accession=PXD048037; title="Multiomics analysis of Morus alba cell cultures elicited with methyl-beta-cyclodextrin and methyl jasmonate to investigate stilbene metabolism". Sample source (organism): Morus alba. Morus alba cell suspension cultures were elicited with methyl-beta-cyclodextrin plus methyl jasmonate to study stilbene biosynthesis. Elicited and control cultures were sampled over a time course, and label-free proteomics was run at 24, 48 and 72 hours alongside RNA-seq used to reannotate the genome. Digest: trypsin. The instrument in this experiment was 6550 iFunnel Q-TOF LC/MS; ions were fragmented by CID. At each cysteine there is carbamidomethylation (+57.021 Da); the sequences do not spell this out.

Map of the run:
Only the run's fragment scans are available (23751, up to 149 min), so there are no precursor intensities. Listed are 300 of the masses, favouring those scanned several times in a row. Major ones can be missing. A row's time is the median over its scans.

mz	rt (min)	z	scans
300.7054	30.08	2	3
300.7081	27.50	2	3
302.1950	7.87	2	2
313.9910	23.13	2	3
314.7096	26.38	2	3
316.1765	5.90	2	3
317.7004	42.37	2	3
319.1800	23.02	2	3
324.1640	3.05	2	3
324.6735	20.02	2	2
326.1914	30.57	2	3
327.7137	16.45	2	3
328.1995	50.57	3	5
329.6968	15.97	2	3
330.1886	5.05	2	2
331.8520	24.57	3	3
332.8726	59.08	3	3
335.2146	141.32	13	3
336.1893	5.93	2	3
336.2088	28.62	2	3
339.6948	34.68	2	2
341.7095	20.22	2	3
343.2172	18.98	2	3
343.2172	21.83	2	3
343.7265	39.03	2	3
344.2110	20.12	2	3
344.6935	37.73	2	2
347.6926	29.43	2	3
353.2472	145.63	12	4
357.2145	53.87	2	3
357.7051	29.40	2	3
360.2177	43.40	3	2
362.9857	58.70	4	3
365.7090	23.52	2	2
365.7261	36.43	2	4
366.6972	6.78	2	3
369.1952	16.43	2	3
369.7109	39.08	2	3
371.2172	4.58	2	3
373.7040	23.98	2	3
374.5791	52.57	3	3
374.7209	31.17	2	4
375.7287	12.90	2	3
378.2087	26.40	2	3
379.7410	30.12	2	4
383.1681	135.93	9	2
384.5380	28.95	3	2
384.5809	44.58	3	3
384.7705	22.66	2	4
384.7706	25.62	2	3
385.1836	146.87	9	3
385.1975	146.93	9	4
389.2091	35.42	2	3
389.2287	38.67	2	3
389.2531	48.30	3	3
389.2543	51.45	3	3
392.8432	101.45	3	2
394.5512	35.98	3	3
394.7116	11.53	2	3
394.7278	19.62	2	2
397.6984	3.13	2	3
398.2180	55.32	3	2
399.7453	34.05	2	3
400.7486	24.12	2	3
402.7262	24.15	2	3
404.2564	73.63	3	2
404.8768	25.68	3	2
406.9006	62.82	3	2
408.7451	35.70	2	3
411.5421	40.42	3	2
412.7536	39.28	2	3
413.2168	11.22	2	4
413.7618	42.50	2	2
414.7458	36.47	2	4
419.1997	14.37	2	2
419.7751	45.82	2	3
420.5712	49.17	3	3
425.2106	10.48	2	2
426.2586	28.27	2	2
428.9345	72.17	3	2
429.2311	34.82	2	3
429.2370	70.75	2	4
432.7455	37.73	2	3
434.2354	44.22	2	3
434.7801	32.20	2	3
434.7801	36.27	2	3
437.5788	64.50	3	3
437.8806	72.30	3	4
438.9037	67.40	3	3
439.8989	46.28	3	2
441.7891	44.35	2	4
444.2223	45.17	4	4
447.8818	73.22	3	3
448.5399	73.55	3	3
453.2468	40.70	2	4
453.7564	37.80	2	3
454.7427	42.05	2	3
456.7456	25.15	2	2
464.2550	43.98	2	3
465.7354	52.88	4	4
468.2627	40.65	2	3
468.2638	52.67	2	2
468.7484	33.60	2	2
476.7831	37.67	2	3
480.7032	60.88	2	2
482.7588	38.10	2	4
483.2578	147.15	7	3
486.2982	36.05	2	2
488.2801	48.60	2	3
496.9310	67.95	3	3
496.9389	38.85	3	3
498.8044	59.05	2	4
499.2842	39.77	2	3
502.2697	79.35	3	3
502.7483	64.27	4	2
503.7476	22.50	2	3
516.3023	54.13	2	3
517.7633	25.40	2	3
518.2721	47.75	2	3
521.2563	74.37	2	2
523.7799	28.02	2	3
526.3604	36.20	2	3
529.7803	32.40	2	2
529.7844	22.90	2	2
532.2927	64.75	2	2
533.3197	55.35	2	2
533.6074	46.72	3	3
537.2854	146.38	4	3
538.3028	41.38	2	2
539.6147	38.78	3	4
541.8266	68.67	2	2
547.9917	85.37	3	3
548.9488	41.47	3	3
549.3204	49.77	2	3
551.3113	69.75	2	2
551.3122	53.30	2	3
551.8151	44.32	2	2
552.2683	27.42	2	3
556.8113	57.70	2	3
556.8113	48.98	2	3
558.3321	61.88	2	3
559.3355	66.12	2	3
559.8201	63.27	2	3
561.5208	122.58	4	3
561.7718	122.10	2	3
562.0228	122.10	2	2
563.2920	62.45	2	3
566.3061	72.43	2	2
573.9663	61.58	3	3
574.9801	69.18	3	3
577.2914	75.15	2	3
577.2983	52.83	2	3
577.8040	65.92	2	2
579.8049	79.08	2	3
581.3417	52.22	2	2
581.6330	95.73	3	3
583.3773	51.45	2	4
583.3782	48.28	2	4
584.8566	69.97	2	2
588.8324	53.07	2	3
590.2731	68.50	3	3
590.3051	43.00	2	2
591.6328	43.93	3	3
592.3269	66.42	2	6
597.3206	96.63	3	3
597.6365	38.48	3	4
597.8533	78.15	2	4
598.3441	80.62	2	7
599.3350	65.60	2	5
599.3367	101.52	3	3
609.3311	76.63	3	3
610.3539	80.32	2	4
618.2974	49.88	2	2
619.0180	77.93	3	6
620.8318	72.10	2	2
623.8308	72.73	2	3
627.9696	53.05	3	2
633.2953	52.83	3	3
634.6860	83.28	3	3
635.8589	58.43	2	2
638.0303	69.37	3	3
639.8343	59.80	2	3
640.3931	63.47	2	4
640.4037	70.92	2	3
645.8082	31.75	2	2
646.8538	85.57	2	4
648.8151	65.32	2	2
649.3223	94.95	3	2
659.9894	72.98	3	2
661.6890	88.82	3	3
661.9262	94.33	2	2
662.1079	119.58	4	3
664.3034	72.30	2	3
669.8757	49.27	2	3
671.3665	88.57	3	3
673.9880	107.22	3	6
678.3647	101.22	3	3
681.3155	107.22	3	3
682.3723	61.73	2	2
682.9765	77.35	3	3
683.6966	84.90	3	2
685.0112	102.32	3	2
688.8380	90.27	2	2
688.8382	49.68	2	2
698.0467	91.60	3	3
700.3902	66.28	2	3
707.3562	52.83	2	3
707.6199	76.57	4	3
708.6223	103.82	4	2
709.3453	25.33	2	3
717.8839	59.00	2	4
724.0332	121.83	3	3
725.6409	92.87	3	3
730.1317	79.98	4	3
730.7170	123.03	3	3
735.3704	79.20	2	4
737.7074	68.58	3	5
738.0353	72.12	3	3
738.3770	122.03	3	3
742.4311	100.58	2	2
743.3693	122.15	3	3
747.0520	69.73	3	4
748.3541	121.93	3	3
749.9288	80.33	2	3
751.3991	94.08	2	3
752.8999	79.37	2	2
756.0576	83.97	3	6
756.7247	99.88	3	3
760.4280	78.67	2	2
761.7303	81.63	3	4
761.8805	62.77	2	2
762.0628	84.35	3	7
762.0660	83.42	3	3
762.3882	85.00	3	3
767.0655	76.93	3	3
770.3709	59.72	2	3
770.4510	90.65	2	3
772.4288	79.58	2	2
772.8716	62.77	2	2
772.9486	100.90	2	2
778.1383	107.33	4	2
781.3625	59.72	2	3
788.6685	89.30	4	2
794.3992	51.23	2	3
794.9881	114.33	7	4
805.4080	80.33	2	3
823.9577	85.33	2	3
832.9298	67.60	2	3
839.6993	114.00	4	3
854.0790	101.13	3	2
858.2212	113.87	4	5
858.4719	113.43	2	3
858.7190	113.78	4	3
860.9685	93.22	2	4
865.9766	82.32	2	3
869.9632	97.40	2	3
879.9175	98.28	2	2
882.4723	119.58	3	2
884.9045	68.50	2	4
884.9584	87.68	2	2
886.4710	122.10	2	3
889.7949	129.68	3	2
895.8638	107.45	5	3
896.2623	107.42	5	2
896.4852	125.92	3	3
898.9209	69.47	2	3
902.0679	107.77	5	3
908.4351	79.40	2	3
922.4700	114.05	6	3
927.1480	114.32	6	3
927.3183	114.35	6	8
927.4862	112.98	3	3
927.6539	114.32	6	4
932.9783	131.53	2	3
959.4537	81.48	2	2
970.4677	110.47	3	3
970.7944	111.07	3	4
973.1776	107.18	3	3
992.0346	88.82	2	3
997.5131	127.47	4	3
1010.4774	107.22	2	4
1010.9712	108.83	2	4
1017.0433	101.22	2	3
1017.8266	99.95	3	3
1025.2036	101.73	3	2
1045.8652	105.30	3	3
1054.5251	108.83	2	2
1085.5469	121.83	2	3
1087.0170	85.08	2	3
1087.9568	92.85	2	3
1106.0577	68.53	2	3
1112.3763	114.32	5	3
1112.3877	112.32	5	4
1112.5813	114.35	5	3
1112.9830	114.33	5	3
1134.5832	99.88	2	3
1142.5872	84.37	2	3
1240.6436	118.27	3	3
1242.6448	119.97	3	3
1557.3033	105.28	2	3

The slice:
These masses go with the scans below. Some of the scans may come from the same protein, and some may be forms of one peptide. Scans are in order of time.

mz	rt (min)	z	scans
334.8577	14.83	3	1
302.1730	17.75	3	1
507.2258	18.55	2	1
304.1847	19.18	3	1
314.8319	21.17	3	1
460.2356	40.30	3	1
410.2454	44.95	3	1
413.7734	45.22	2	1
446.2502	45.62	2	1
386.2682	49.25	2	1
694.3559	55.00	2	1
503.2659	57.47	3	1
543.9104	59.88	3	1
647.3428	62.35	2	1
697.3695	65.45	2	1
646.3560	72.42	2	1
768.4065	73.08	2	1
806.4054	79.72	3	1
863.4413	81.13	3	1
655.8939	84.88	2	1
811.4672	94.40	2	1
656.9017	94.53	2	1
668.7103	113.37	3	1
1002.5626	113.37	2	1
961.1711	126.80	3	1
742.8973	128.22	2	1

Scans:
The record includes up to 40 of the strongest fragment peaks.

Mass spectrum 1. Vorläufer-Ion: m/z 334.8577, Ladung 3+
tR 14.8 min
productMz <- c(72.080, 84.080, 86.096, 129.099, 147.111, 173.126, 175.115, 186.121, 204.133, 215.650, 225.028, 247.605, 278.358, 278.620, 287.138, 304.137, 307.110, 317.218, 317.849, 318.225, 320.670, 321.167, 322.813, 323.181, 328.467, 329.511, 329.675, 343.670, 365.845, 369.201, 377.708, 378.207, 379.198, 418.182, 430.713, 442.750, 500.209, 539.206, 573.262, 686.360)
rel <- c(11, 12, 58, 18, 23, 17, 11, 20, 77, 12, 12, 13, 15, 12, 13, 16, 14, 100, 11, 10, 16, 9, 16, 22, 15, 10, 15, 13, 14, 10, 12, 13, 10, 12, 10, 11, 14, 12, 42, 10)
Fragment assignments: 84.08 -> imm K-NH3 | 86.10 -> imm L/I | 147.11 -> y1 | 204.13 -> y2 | 278.62 -> b5-NH3 2+ | 287.14 -> b5 2+ | 317.22 -> y3 | 378.21 -> y7-H2O 2+ | 442.75 -> y8-NH3 2+ | 573.26 -> b5 | 686.36 -> b6
ID: TKDNNLLGK
ID confidence: 0.20
Not ruled out: SILTGAPQSK with an M+1 precursor - 0.20; other - 0.60
The fragments do not clearly separate these candidates.
Source protein: a variant or close relative of Heat shock 70 kDa protein 4 (L484_026327, W9R5Z5, Morus notabilis), if the peptide is right

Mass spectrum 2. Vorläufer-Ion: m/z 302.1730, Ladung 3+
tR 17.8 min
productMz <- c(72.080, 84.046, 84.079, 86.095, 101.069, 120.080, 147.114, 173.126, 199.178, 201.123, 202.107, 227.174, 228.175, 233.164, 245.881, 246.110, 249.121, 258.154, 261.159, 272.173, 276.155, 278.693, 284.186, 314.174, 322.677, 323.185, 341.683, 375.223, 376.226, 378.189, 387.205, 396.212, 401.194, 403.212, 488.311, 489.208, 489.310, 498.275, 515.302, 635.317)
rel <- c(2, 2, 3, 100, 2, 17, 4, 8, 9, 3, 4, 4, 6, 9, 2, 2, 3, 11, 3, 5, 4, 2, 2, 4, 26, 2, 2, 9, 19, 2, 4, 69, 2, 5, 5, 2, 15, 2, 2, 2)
Fragment assignments: 86.10 -> imm L/I | 120.08 -> imm F | 233.16 -> a2 | 258.15 -> y4 2+ | 261.16 -> b2 | 272.17 -> y2 | 322.68 -> y5 2+ | 387.21 -> y6-H2O 2+ | 396.21 -> y6 2+ | 498.28 -> y4-NH3 | 515.30 -> y4
ID: LFESRPR
ID confidence: 0.85
Not ruled out: other - 0.15
Source protein: glutathione transferase (L484_009075, W9QWQ9, Morus notabilis)

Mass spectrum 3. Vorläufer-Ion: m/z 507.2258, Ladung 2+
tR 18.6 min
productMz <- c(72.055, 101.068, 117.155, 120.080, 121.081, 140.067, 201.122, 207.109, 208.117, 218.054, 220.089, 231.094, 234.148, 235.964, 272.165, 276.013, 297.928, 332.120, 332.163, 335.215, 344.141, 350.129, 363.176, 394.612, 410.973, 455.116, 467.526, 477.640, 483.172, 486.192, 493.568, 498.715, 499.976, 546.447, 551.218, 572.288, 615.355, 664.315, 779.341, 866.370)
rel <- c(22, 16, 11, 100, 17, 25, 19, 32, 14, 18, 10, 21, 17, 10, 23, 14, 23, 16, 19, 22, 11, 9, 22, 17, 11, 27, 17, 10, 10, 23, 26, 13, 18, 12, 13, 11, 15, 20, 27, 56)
Fragment assignments: 120.08 -> imm F | 207.11 -> a2 | 234.15 -> y2 | 332.12 -> b3-H2O | 350.13 -> b3 | 498.72 -> parent-NH3 2+ | 664.32 -> y6 | 779.34 -> y7 | 866.37 -> y8
ID: FSDLDSDSK
ID confidence: 0.98
Source protein: ER membrane protein complex subunit 10 (L484_005580, W9S3W5, Morus notabilis)

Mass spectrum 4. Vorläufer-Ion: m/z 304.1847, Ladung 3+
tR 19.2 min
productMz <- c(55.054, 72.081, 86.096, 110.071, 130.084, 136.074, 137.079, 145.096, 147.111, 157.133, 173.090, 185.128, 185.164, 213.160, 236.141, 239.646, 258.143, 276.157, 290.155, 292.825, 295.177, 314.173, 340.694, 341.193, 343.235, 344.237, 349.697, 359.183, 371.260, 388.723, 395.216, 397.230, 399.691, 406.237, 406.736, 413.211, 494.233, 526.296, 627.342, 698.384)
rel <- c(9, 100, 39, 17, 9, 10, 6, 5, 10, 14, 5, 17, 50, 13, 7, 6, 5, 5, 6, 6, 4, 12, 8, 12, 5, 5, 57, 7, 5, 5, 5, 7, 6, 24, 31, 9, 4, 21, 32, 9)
Fragment assignments: 72.08 -> imm V | 86.10 -> imm L/I | 110.07 -> imm H | 130.08 -> y1-NH3 | 147.11 -> y1 | 157.13 -> int. LA-CO | 185.13 -> int. LA | 185.16 -> a2 | 213.16 -> b2 | 258.14 -> y2-H2O | 276.16 -> y2 | 314.17 -> y5 2+ | 340.69 -> y6-H2O 2+ | 349.70 -> y6 2+ | 397.23 -> y7-H2O 2+ | 406.24 -> y7 2+ | 413.21 -> y3 | 526.30 -> y4 | 627.34 -> y5 | 698.38 -> y6
ID: VLATLHEK
ID confidence: 0.99
Source protein: glutathione transferase (L484_009075, W9QWQ9, Morus notabilis)

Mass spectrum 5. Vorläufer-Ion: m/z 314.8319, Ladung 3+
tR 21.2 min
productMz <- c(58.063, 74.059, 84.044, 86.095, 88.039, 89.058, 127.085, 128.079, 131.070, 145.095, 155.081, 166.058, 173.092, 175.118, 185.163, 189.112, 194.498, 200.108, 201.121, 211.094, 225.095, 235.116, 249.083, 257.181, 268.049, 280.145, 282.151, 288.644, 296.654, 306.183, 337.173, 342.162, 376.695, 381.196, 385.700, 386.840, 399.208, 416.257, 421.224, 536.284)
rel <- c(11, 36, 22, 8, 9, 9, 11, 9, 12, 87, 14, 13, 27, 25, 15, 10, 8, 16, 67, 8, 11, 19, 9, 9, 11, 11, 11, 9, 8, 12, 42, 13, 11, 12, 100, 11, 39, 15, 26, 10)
Fragment assignments: 74.06 -> a1 | 88.04 -> imm D | 145.10 -> a2 | 155.08 -> b2-H2O | 173.09 -> b2 | 175.12 -> y1 | 235.12 -> int. PH | 337.17 -> y5 2+ | 376.70 -> y6-H2O 2+ | 385.70 -> y6 2+ | 536.28 -> y4
ID: TAPHDVFR
ID confidence: 0.99
Source protein: DnaJ protein ERDJ3B (L484_001909, W9QYW2, Morus notabilis)

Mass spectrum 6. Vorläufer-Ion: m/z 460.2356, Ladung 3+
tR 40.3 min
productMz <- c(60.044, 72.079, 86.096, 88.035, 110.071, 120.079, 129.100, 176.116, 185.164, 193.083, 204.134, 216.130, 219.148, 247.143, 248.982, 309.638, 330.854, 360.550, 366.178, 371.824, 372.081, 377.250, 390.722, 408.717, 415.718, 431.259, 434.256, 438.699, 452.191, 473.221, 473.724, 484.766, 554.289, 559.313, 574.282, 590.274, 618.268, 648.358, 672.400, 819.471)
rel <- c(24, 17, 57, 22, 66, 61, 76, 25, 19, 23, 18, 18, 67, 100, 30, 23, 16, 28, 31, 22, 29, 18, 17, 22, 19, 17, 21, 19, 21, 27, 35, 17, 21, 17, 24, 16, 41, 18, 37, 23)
Fragment assignments: -
ID: none found

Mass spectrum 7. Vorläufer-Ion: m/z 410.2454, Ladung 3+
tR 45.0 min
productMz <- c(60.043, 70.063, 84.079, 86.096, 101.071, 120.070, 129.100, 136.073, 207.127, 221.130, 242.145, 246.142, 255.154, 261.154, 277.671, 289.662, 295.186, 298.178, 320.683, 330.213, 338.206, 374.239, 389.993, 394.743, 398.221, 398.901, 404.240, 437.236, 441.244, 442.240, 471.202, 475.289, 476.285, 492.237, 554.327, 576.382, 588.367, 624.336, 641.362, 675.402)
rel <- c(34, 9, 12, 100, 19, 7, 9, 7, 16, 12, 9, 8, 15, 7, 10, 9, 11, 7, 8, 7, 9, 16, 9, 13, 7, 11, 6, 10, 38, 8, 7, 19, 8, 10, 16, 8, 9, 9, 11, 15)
Fragment assignments: 60.04 -> imm S | 70.06 -> imm P | 84.08 -> imm K-NH3 | 86.10 -> imm L/I | 101.07 -> imm Q | 221.13 -> b4 2+ | 261.15 -> y2 | 277.67 -> b5 2+ | 338.21 -> y6 2+ | 374.24 -> y3 | 394.74 -> y7 2+ | 404.24 -> parent-H2O 3+ | 441.24 -> b4 | 475.29 -> y4 | 476.29 -> b9-NH3 2+ | 554.33 -> b5 | 588.37 -> y5 | 624.34 -> b6-NH3 | 641.36 -> b6 | 675.40 -> y6
ID: KSPQLSLTLNK
ID confidence: 0.99
Source protein: Protein EXORDIUM (L484_012731, W9R7W8, Morus notabilis)

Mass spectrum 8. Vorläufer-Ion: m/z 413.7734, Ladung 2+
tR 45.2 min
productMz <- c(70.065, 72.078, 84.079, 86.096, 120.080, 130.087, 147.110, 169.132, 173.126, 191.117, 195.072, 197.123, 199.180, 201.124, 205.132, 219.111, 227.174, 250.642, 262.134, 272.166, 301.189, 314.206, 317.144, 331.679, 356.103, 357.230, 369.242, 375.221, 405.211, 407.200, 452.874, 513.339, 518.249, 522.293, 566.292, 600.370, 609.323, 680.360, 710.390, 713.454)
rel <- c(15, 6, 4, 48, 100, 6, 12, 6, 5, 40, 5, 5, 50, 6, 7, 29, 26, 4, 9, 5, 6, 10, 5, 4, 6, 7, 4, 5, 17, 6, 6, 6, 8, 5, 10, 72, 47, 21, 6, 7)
Fragment assignments: 70.07 -> imm P | 72.08 -> imm V | 84.08 -> imm K-NH3 | 86.10 -> imm L/I | 130.09 -> y1-NH3 | 147.11 -> y1 | 173.13 -> int. IS-CO | 199.18 -> a2 | 201.12 -> int. IS | 227.17 -> b2 | 314.21 -> b3 | 357.23 -> y7 2+ | 513.34 -> y5 | 600.37 -> y6 | 713.45 -> y7
ID: LISPVIGK
ID confidence: 0.95
Source protein: Thioredoxin O1 (L484_009848, W9R4T1, Morus notabilis)

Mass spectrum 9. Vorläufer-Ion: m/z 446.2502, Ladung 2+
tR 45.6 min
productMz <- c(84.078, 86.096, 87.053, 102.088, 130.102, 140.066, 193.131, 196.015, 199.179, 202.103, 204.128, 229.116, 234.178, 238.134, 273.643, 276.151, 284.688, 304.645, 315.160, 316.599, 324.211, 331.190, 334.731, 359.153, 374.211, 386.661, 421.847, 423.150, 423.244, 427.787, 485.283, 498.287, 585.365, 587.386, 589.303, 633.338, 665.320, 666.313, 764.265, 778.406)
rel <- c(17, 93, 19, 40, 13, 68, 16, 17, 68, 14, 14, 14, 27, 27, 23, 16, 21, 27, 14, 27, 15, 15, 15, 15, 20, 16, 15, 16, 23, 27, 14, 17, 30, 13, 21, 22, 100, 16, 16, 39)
Fragment assignments: 86.10 -> imm L/I | 199.18 -> a2 | 315.16 -> y3-H2O | 665.32 -> y6 | 778.41 -> y7
ID: LLGFQEGK
ID confidence: 0.85
Not ruled out: other - 0.15
Source protein: Uncharacterized protein (L484_019511, W9RBP9, Morus notabilis)

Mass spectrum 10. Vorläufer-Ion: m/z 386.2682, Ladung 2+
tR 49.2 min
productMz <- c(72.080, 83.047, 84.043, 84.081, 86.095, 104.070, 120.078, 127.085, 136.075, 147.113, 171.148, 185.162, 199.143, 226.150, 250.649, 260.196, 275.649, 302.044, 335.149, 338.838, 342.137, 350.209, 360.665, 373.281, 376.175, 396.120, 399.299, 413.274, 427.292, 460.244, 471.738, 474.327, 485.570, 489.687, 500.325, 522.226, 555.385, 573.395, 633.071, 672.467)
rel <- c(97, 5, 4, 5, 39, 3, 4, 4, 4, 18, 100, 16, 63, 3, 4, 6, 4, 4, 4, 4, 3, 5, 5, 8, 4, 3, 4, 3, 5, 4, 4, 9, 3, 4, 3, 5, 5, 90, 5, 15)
Fragment assignments: 72.08 -> imm V | 84.08 -> imm K-NH3 | 86.10 -> imm L/I | 147.11 -> y1 | 171.15 -> a2 | 199.14 -> b2 | 260.20 -> y2 | 373.28 -> y3 | 413.27 -> int. VVTL | 427.29 -> int. VTLI | 474.33 -> y4 | 555.39 -> y5-H2O | 573.40 -> y5 | 672.47 -> y6
ID: VVVTLIK
ID confidence: 0.90
Source protein: Calcyclin-binding protein (L484_021659, W9S6M3, Morus notabilis)

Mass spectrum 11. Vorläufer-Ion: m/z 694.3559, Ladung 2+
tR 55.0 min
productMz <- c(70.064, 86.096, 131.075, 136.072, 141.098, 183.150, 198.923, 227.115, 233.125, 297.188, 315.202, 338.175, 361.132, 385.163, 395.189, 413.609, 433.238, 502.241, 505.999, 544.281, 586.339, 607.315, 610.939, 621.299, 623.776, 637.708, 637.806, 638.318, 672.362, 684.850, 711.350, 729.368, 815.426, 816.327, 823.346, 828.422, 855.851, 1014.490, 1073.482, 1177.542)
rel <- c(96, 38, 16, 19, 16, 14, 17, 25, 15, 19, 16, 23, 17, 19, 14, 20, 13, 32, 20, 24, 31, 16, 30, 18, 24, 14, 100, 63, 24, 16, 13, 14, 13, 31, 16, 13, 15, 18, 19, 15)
Fragment assignments: 70.06 -> imm P | 86.10 -> imm L/I | 136.07 -> imm Y | 183.15 -> a2 | 297.19 -> y3-H2O | 315.20 -> y3 | 637.81 -> y12 2+ | 729.37 -> y7 | 828.42 -> y8 | 1014.49 -> y10 | 1073.48 -> b10 | 1177.54 -> y11
ID: IPYGEVWGGNPAK
ID confidence: 0.99
Source protein: Gamma carbonic anhydrase 1 (L484_026755, W9SCY1, Morus notabilis)

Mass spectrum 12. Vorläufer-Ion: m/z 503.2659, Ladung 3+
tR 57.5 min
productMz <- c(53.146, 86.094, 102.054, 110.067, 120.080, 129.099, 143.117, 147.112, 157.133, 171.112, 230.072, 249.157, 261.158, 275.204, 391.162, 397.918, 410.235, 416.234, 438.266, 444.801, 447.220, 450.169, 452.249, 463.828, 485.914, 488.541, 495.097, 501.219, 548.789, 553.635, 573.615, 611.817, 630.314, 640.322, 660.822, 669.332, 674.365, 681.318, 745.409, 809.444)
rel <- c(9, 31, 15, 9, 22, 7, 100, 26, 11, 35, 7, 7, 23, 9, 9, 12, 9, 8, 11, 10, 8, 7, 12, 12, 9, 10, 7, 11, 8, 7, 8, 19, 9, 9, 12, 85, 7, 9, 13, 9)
Fragment assignments: 86.09 -> imm L/I | 102.05 -> imm E | 143.12 -> a2 | 147.11 -> y1 | 171.11 -> b2 | 275.20 -> y2 | 438.27 -> y3 | 611.82 -> y10 2+ | 660.82 -> y11-NH3 2+ | 669.33 -> y11 2+ | 681.32 -> b7-H2O | 809.44 -> y6
ID: GIDADNLEELYKK
ID confidence: 0.90
Source protein: 60S ribosomal protein L5 (L484_020380, W9RF78, Morus notabilis)

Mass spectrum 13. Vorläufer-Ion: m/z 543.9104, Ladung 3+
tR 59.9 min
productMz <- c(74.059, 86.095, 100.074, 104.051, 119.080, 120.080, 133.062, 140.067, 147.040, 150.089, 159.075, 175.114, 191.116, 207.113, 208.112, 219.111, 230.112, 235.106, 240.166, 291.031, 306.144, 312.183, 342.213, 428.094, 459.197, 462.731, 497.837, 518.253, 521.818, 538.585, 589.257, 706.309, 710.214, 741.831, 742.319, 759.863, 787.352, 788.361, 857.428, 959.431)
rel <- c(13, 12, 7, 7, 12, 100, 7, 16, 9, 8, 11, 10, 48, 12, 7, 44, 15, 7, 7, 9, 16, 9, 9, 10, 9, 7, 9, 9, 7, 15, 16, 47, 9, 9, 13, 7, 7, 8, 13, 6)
Fragment assignments: 74.06 -> imm T | 86.10 -> imm L/I | 104.05 -> imm M | 120.08 -> imm F | 159.08 -> int. AS | 191.12 -> a2 | 207.11 -> int. SF-CO | 219.11 -> b2 | 235.11 -> int. SF | 306.14 -> b3 | 312.18 -> y2 | 589.26 -> y10 2+ | 706.31 -> y12 2+ | 741.83 -> y13 2+ | 742.32 -> b7 | 787.35 -> y6 | 959.43 -> y8
ID: FASFMSATLSCDHR
ID confidence: 0.99
Source protein: Acetyltransferase component of pyruvate dehydrogenase complex (L484_003223, W9QG40, Morus notabilis)

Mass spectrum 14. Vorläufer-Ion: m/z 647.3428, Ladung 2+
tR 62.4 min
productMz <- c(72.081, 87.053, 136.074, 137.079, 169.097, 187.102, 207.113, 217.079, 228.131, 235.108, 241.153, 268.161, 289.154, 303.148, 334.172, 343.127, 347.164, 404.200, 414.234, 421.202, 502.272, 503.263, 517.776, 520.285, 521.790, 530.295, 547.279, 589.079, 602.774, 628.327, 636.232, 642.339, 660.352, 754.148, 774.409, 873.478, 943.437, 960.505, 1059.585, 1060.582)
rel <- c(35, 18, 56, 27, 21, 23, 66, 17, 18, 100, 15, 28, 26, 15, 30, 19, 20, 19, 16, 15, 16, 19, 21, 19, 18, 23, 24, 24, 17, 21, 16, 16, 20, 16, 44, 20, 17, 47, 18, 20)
Fragment assignments: 72.08 -> imm V | 136.07 -> imm Y | 207.11 -> a2 | 235.11 -> b2 | 334.17 -> b3 | 347.16 -> y3 | 414.23 -> int. SVNL | 421.20 -> b4 | 502.27 -> b5-H2O | 520.29 -> b5 | 521.79 -> y10-NH3 2+ | 530.30 -> y10 2+ | 547.28 -> y5 | 774.41 -> y7 | 873.48 -> y8 | 960.51 -> y9 | 1059.59 -> y10 | 1060.58 -> y10 isotope
ID: AYVSVNLSLGDR
ID confidence: 0.99
Source protein: Eukaryotic translation initiation factor 3 subunit F (L484_026379, W9RL72, Morus notabilis)

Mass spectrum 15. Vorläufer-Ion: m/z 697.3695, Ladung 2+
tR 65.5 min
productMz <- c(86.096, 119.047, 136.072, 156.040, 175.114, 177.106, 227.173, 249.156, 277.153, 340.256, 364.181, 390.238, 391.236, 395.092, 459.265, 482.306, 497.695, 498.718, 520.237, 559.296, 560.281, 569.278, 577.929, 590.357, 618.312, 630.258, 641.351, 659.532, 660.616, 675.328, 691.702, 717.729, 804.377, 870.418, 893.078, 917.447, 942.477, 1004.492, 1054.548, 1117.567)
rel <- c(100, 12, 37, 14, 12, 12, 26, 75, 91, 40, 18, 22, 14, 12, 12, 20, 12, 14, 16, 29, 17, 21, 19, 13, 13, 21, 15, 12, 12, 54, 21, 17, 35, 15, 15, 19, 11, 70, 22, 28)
Fragment assignments: 86.10 -> imm L/I | 249.16 -> a2 | 277.15 -> b2 | 390.24 -> b3 | 459.27 -> b4-H2O | 559.30 -> y10 2+ | 590.36 -> b5 | 618.31 -> y5 | 675.33 -> y6 | 804.38 -> y7 | 917.45 -> y8 | 1004.49 -> y9 | 1117.57 -> y10
ID: LYISLEGVDQEK
ID confidence: 0.99
Source protein: Calcyclin-binding protein (L484_021659, W9S6M3, Morus notabilis)

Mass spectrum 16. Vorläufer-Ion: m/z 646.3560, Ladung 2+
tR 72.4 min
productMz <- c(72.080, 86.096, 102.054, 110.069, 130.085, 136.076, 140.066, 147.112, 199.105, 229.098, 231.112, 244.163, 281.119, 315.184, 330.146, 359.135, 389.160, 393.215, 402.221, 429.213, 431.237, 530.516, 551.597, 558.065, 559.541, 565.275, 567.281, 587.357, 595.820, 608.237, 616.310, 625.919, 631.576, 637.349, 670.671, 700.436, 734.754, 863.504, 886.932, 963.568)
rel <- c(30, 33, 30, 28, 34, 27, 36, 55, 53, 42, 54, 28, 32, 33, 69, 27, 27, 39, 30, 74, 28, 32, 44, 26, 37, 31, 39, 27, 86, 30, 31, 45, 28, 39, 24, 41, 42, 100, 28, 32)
Fragment assignments: 72.08 -> imm V | 86.10 -> imm L/I | 130.09 -> y1-NH3 | 136.08 -> imm Y | 147.11 -> y1 | 199.11 -> b2 | 330.15 -> b3 | 429.21 -> b4 | 587.36 -> y5 | 637.35 -> parent-H2O 2+ | 700.44 -> y6 | 863.50 -> y7
ID: TPMVYLNNIVK
ID confidence: 0.99
Source protein: Cysteine synthase (L484_020384, W9RQQ6, Morus notabilis)

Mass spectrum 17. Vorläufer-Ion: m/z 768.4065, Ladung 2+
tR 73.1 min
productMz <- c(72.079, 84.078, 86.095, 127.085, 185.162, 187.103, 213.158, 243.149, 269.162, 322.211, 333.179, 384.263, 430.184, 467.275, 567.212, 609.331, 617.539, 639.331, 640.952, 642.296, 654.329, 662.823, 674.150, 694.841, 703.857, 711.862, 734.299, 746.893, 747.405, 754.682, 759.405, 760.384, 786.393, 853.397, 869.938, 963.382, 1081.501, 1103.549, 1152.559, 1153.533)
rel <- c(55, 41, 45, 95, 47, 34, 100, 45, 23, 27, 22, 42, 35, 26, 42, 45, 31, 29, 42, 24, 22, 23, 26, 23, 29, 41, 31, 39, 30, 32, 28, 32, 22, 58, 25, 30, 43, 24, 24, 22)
Fragment assignments: 72.08 -> imm V | 86.10 -> imm L/I | 185.16 -> a2 | 213.16 -> b2 | 384.26 -> b3 | 609.33 -> y5 | 711.86 -> y12 2+ | 759.41 -> parent-H2O 2+ | 853.40 -> y7 | 1081.50 -> y9 | 1152.56 -> y10
ID: IVK[+43.0058]ADIEDYLASR
ID confidence: 0.90
Source protein: Acetyltransferase component of pyruvate dehydrogenase complex (L484_003223, W9QG40, Morus notabilis)

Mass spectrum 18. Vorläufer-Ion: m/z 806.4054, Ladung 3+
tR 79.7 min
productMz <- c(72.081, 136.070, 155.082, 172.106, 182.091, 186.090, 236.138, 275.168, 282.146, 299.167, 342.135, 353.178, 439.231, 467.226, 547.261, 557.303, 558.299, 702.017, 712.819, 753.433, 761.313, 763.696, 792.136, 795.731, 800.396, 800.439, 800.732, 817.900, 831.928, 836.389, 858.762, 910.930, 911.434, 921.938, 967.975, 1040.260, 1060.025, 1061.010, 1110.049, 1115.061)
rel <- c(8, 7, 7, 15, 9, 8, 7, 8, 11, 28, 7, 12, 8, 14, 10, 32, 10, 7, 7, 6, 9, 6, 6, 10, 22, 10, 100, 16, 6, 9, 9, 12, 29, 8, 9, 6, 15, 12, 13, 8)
Fragment assignments: 72.08 -> imm V | 172.11 -> a2 | 182.09 -> b2-H2O | 275.17 -> y2 | 282.15 -> b3-NH3 | 299.17 -> b3 | 353.18 -> b4-NH3 | 467.23 -> b5-NH3 | 547.26 -> y9 2+ | 557.30 -> y5 | 800.40 -> parent-H2O 3+ | 800.73 -> parent-NH3 3+ | 817.90 -> y14 2+ | 910.93 -> y15 2+ | 921.94 -> b16-H2O 2+ | 1060.03 -> y18 2+
ID: QAVANLWIEVEAHHFDPNAQK
ID confidence: 0.90
Source protein: glutathione transferase (L484_009075, W9QWQ9, Morus notabilis)

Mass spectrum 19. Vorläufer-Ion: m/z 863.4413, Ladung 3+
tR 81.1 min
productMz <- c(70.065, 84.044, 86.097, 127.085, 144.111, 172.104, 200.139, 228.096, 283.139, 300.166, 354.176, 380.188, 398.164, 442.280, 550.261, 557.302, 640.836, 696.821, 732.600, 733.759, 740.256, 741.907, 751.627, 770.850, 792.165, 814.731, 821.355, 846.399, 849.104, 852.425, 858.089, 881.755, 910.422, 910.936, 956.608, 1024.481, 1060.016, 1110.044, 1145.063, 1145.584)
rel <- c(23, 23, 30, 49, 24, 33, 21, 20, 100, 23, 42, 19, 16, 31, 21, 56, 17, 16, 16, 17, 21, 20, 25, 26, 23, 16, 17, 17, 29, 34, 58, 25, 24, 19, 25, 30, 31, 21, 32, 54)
Fragment assignments: 70.07 -> imm P | 84.04 -> imm E-H2O | 86.10 -> imm L/I | 144.11 -> a1 | 283.14 -> b2-NH3 | 300.17 -> b2 | 354.18 -> b3-NH3 | 398.16 -> int. DPNA | 557.30 -> y5 | 910.94 -> y15 2+ | 1060.02 -> y18 2+ | 1145.06 -> y20 2+
ID: K[+43.0058]QAVANLWIEVEAHHFDPNAQK
ID confidence: 0.40
Not ruled out: other - 0.60
Source protein: glutathione transferase (L484_009075, W9QWQ9, Morus notabilis), if the peptide is right

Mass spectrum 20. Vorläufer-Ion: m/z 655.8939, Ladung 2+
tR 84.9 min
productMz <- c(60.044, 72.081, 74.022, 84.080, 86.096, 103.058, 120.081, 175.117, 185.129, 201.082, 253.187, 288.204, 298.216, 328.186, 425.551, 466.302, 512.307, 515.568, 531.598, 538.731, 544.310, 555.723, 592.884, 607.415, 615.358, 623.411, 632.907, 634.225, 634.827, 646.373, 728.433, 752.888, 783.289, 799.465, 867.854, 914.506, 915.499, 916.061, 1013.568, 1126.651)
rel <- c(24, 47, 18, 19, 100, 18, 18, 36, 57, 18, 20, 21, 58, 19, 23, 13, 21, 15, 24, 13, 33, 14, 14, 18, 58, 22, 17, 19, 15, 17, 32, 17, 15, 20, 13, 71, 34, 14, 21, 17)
Fragment assignments: 72.08 -> imm V | 86.10 -> imm L/I | 175.12 -> y1 | 185.13 -> b2 | 288.20 -> y2 | 298.22 -> b3 | 328.19 -> int. LVD | 512.31 -> b5 | 544.31 -> y4 | 615.36 -> y5 | 728.43 -> y6 | 799.47 -> y7 | 914.51 -> y8 | 1013.57 -> y9 | 1126.65 -> y10
ID: IALVDALAQQIR
ID confidence: 0.99
Source protein: dynamin GTPase (L484_012638, W9SHM5, Morus notabilis)

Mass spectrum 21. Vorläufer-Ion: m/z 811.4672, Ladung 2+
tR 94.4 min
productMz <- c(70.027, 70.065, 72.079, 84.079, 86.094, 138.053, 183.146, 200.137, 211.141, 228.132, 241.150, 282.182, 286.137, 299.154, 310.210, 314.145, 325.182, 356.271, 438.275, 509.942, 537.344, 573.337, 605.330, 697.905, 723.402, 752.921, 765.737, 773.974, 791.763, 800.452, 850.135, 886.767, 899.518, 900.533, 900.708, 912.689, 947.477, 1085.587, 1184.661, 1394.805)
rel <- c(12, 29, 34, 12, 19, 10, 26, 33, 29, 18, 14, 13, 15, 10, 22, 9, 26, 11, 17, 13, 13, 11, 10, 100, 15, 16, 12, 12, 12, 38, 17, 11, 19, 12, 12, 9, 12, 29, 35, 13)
Fragment assignments: 70.07 -> imm P | 72.08 -> imm V | 86.09 -> imm L/I | 200.14 -> a2 | 228.13 -> b2 | 286.14 -> int. VGE | 310.21 -> int. PLV | 325.18 -> b3 | 438.28 -> b4 | 537.34 -> b5 | 573.34 -> y5 | 697.91 -> y14 2+ | 723.40 -> b7 | 800.45 -> y8 | 899.52 -> y9 | 1085.59 -> y11 | 1184.66 -> y12 | 1394.81 -> y14
ID: NLPLVGEVGLGADLVR
ID confidence: 0.90
Source protein: 11S seed storage protein (L484_010853, W9SME0, Morus notabilis)

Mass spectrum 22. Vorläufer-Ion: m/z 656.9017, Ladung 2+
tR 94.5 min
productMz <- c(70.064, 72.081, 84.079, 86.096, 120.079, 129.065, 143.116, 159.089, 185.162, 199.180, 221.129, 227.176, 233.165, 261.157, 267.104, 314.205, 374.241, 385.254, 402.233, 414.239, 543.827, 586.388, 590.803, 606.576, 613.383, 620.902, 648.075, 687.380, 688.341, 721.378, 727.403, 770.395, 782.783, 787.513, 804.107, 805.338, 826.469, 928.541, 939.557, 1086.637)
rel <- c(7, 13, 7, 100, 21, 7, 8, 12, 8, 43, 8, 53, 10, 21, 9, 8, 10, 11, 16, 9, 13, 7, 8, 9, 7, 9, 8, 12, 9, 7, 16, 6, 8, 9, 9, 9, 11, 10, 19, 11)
Fragment assignments: 70.06 -> imm P | 72.08 -> imm V | 86.10 -> imm L/I | 120.08 -> imm F | 199.18 -> a2 | 227.18 -> b2 | 233.17 -> int. IF-CO | 261.16 -> int. IF | 374.24 -> b3 | 385.25 -> y3 | 543.83 -> y9 2+ | 586.39 -> b5 | 727.40 -> y6 | 826.47 -> y7 | 928.54 -> b8 | 939.56 -> y8 | 1086.64 -> y9
ID: IIFLVDNIPIR
ID confidence: 0.99
Source protein: Xyloglucan endotransglucosylase/hydrolase (L484_021404, W9S6K2, Morus notabilis)

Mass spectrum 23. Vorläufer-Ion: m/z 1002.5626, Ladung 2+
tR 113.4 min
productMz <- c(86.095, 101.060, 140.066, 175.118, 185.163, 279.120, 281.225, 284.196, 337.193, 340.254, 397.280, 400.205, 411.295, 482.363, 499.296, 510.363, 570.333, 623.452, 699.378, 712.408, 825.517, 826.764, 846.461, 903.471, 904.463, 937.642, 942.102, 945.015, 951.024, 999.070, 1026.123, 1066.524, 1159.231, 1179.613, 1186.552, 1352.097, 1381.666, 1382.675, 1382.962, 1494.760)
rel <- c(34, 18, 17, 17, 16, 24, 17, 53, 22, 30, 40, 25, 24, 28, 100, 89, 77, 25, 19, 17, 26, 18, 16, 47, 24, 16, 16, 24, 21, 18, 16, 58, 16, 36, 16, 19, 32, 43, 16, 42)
Fragment assignments: 86.10 -> imm L/I | 175.12 -> y1 | 284.20 -> b3 | 397.28 -> b4 | 499.30 -> y4 | 510.36 -> b5 | 570.33 -> y5 | 623.45 -> b6 | 699.38 -> y6 | 825.52 -> b8 | 846.46 -> y7 | 903.47 -> y8 | 1066.52 -> y9 | 1179.61 -> y10 | 1381.67 -> y12 | 1382.68 -> y12 isotope | 1494.76 -> y13
ID: LAVLLISDIYGFEAPNLR
ID confidence: 0.99
Source protein: Dienelactone hydrolase domain-containing protein (L484_010045, W9SA73, Morus notabilis)

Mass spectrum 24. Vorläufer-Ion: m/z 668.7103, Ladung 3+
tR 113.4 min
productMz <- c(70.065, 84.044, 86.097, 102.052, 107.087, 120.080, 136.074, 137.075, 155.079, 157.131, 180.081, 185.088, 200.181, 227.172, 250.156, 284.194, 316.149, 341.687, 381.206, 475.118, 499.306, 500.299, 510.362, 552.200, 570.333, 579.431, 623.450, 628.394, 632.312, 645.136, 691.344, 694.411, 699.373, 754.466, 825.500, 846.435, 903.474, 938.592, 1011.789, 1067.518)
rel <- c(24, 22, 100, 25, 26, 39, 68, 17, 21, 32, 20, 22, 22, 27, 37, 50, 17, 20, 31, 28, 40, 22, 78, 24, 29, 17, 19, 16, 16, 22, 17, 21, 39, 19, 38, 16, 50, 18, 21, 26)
Same neutral mass as scan 23, at another charge and at about the same time. Recurring here: that scan's b3, b5, b6, b8, y4, y5, y6 and y8.
Fragment assignments: 70.07 -> imm P | 84.04 -> imm E-H2O | 86.10 -> imm L/I | 120.08 -> imm F | 136.07 -> imm Y | 157.13 -> a2 | 250.16 -> y4 2+ | 284.19 -> b3 | 316.15 -> int. ISD | 499.31 -> y4 | 510.36 -> b5 | 570.33 -> y5 | 623.45 -> b6 | 691.34 -> y12 2+ | 699.37 -> y6 | 825.50 -> b8 | 846.44 -> y7 | 903.47 -> y8 | 938.59 -> b9
ID: LAVLLISDIYGFEAPNLR
ID confidence: 0.99
Source protein: Dienelactone hydrolase domain-containing protein (L484_010045, W9SA73, Morus notabilis)

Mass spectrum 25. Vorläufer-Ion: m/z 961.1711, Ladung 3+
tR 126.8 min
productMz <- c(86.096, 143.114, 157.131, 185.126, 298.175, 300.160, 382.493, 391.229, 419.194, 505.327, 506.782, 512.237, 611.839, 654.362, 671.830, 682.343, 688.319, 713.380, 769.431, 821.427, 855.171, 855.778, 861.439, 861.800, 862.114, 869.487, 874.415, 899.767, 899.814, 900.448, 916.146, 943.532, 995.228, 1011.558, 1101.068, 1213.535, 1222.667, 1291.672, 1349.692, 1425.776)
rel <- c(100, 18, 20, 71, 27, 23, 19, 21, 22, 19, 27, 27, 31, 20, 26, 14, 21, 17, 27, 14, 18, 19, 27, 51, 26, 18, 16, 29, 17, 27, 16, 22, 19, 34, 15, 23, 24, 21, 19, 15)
Fragment assignments: 86.10 -> imm L/I | 157.13 -> a2 | 185.13 -> b2 | 300.16 -> b3 | 512.24 -> b5 | 611.84 -> y11 2+ | 654.36 -> y6 | 682.34 -> b7 | 769.43 -> y14 2+ | 869.49 -> y16 2+ | 1011.56 -> y9 | 1213.54 -> b11-H2O | 1222.67 -> y11 | 1291.67 -> y23 2+
ID: IADPDGLEWFSIITTPNPIFTHLAGR
ID confidence: 0.90
Source protein: 11S seed storage protein (L484_010853, W9SME0, Morus notabilis)

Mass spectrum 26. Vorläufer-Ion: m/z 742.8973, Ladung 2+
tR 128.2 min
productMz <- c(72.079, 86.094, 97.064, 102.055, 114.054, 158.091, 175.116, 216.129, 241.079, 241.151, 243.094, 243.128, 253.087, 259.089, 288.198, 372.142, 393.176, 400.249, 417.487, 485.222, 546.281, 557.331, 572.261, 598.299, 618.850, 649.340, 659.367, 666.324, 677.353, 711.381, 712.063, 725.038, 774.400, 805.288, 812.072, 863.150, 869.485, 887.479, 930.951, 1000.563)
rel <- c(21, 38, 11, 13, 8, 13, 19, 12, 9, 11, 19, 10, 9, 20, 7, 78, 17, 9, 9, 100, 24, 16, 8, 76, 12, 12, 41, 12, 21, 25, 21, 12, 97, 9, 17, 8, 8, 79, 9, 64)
Fragment assignments: 86.09 -> imm L/I | 102.06 -> imm E | 114.05 -> b1 | 158.09 -> y1-NH3 | 175.12 -> y1 | 241.08 -> int. EE-H2O | 243.09 -> b2 | 259.09 -> int. EE | 288.20 -> y2 | 372.14 -> b3 | 485.22 -> b4 | 546.28 -> y4 | 557.33 -> y9 2+ | 598.30 -> b5 | 659.37 -> y5 | 677.35 -> y11-H2O 2+ | 711.38 -> b6 | 774.40 -> y6 | 869.49 -> y7-H2O | 887.48 -> y7 | 1000.56 -> y8
ID: [+42.0106]-AEELLLDLEELR
ID confidence: 0.99
Source protein: Calcyclin-binding protein (L484_021659, W9S6M3, Morus notabilis)

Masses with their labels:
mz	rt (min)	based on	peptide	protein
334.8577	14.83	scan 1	TKDNNLLGK (only a guess)	a variant or close relative of Heat shock 70 kDa protein 4 (W9R5Z5), if the peptide is right
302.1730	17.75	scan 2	LFESRPR	glutathione transferase (W9QWQ9)
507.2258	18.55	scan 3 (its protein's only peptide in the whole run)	FSDLDSDSK	ER membrane protein complex subunit 10 (W9S3W5) (rests on one peptide)
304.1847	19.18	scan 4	VLATLHEK	glutathione transferase (W9QWQ9)
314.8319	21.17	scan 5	TAPHDVFR	DnaJ protein ERDJ3B (W9QYW2)
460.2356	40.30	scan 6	no label	-
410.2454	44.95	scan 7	KSPQLSLTLNK	Protein EXORDIUM (W9R7W8)
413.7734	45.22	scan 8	LISPVIGK	Thioredoxin O1 (W9R4T1)
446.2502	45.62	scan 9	LLGFQEGK	Uncharacterized protein (W9RBP9)
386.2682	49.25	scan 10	VVVTLIK	Calcyclin-binding protein (W9S6M3)
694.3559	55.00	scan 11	IPYGEVWGGNPAK	Gamma carbonic anhydrase 1 (W9SCY1)
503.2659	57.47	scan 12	GIDADNLEELYKK	60S ribosomal protein L5 (W9RF78)
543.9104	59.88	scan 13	FASFMSATLSCDHR	Acetyltransferase component of pyruvate dehydrogenase complex (W9QG40)
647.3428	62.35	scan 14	AYVSVNLSLGDR	Eukaryotic translation initiation factor 3 subunit F (W9RL72)
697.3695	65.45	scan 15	LYISLEGVDQEK	Calcyclin-binding protein (W9S6M3)
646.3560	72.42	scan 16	TPMVYLNNIVK	Cysteine synthase (W9RQQ6)
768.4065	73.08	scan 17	IVK[+43.0058]ADIEDYLASR	Acetyltransferase component of pyruvate dehydrogenase complex (W9QG40)
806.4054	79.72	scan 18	QAVANLWIEVEAHHFDPNAQK	glutathione transferase (W9QWQ9)
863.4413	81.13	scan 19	K[+43.0058]QAVANLWIEVEAHHFDPNAQK (only a guess)	glutathione transferase (W9QWQ9), if the peptide is right
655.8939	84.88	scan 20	IALVDALAQQIR	dynamin GTPase (W9SHM5)
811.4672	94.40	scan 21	NLPLVGEVGLGADLVR	11S seed storage protein (W9SME0)
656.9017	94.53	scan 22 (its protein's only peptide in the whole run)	IIFLVDNIPIR	Xyloglucan endotransglucosylase/hydrolase (W9S6K2) (rests on one peptide)
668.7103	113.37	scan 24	LAVLLISDIYGFEAPNLR	Dienelactone hydrolase domain-containing protein (W9SA73)
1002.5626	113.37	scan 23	LAVLLISDIYGFEAPNLR	Dienelactone hydrolase domain-containing protein (W9SA73)
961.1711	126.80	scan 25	IADPDGLEWFSIITTPNPIFTHLAGR	11S seed storage protein (W9SME0)
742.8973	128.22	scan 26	[+42.0106]-AEELLLDLEELR	Calcyclin-binding protein (W9S6M3)

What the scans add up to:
- Scans 2, 4 and 18: 3 peptides of glutathione transferase (L484_009075, W9QWQ9, Morus notabilis). These scans cover residues 18-25, 94-114 and 186-192 of its 223 residues. Scan 19 may belong here too.
- Scans 10, 15 and 26: 3 peptides of Calcyclin-binding protein (L484_021659, W9S6M3, Morus notabilis). These scans cover residues 2-13, 84-95 and 142-148 of its 217 residues.
- Scans 13 and 17: 2 peptides of Acetyltransferase component of pyruvate dehydrogenase complex (L484_003223, W9QG40, Morus notabilis). These scans cover residues 253-265 and 477-490 of its 516 residues.
- Scans 21 and 25: 2 peptides of 11S seed storage protein (L484_010853, W9SME0, Morus notabilis). These scans cover residues 214-229 and 290-315 of its 356 residues.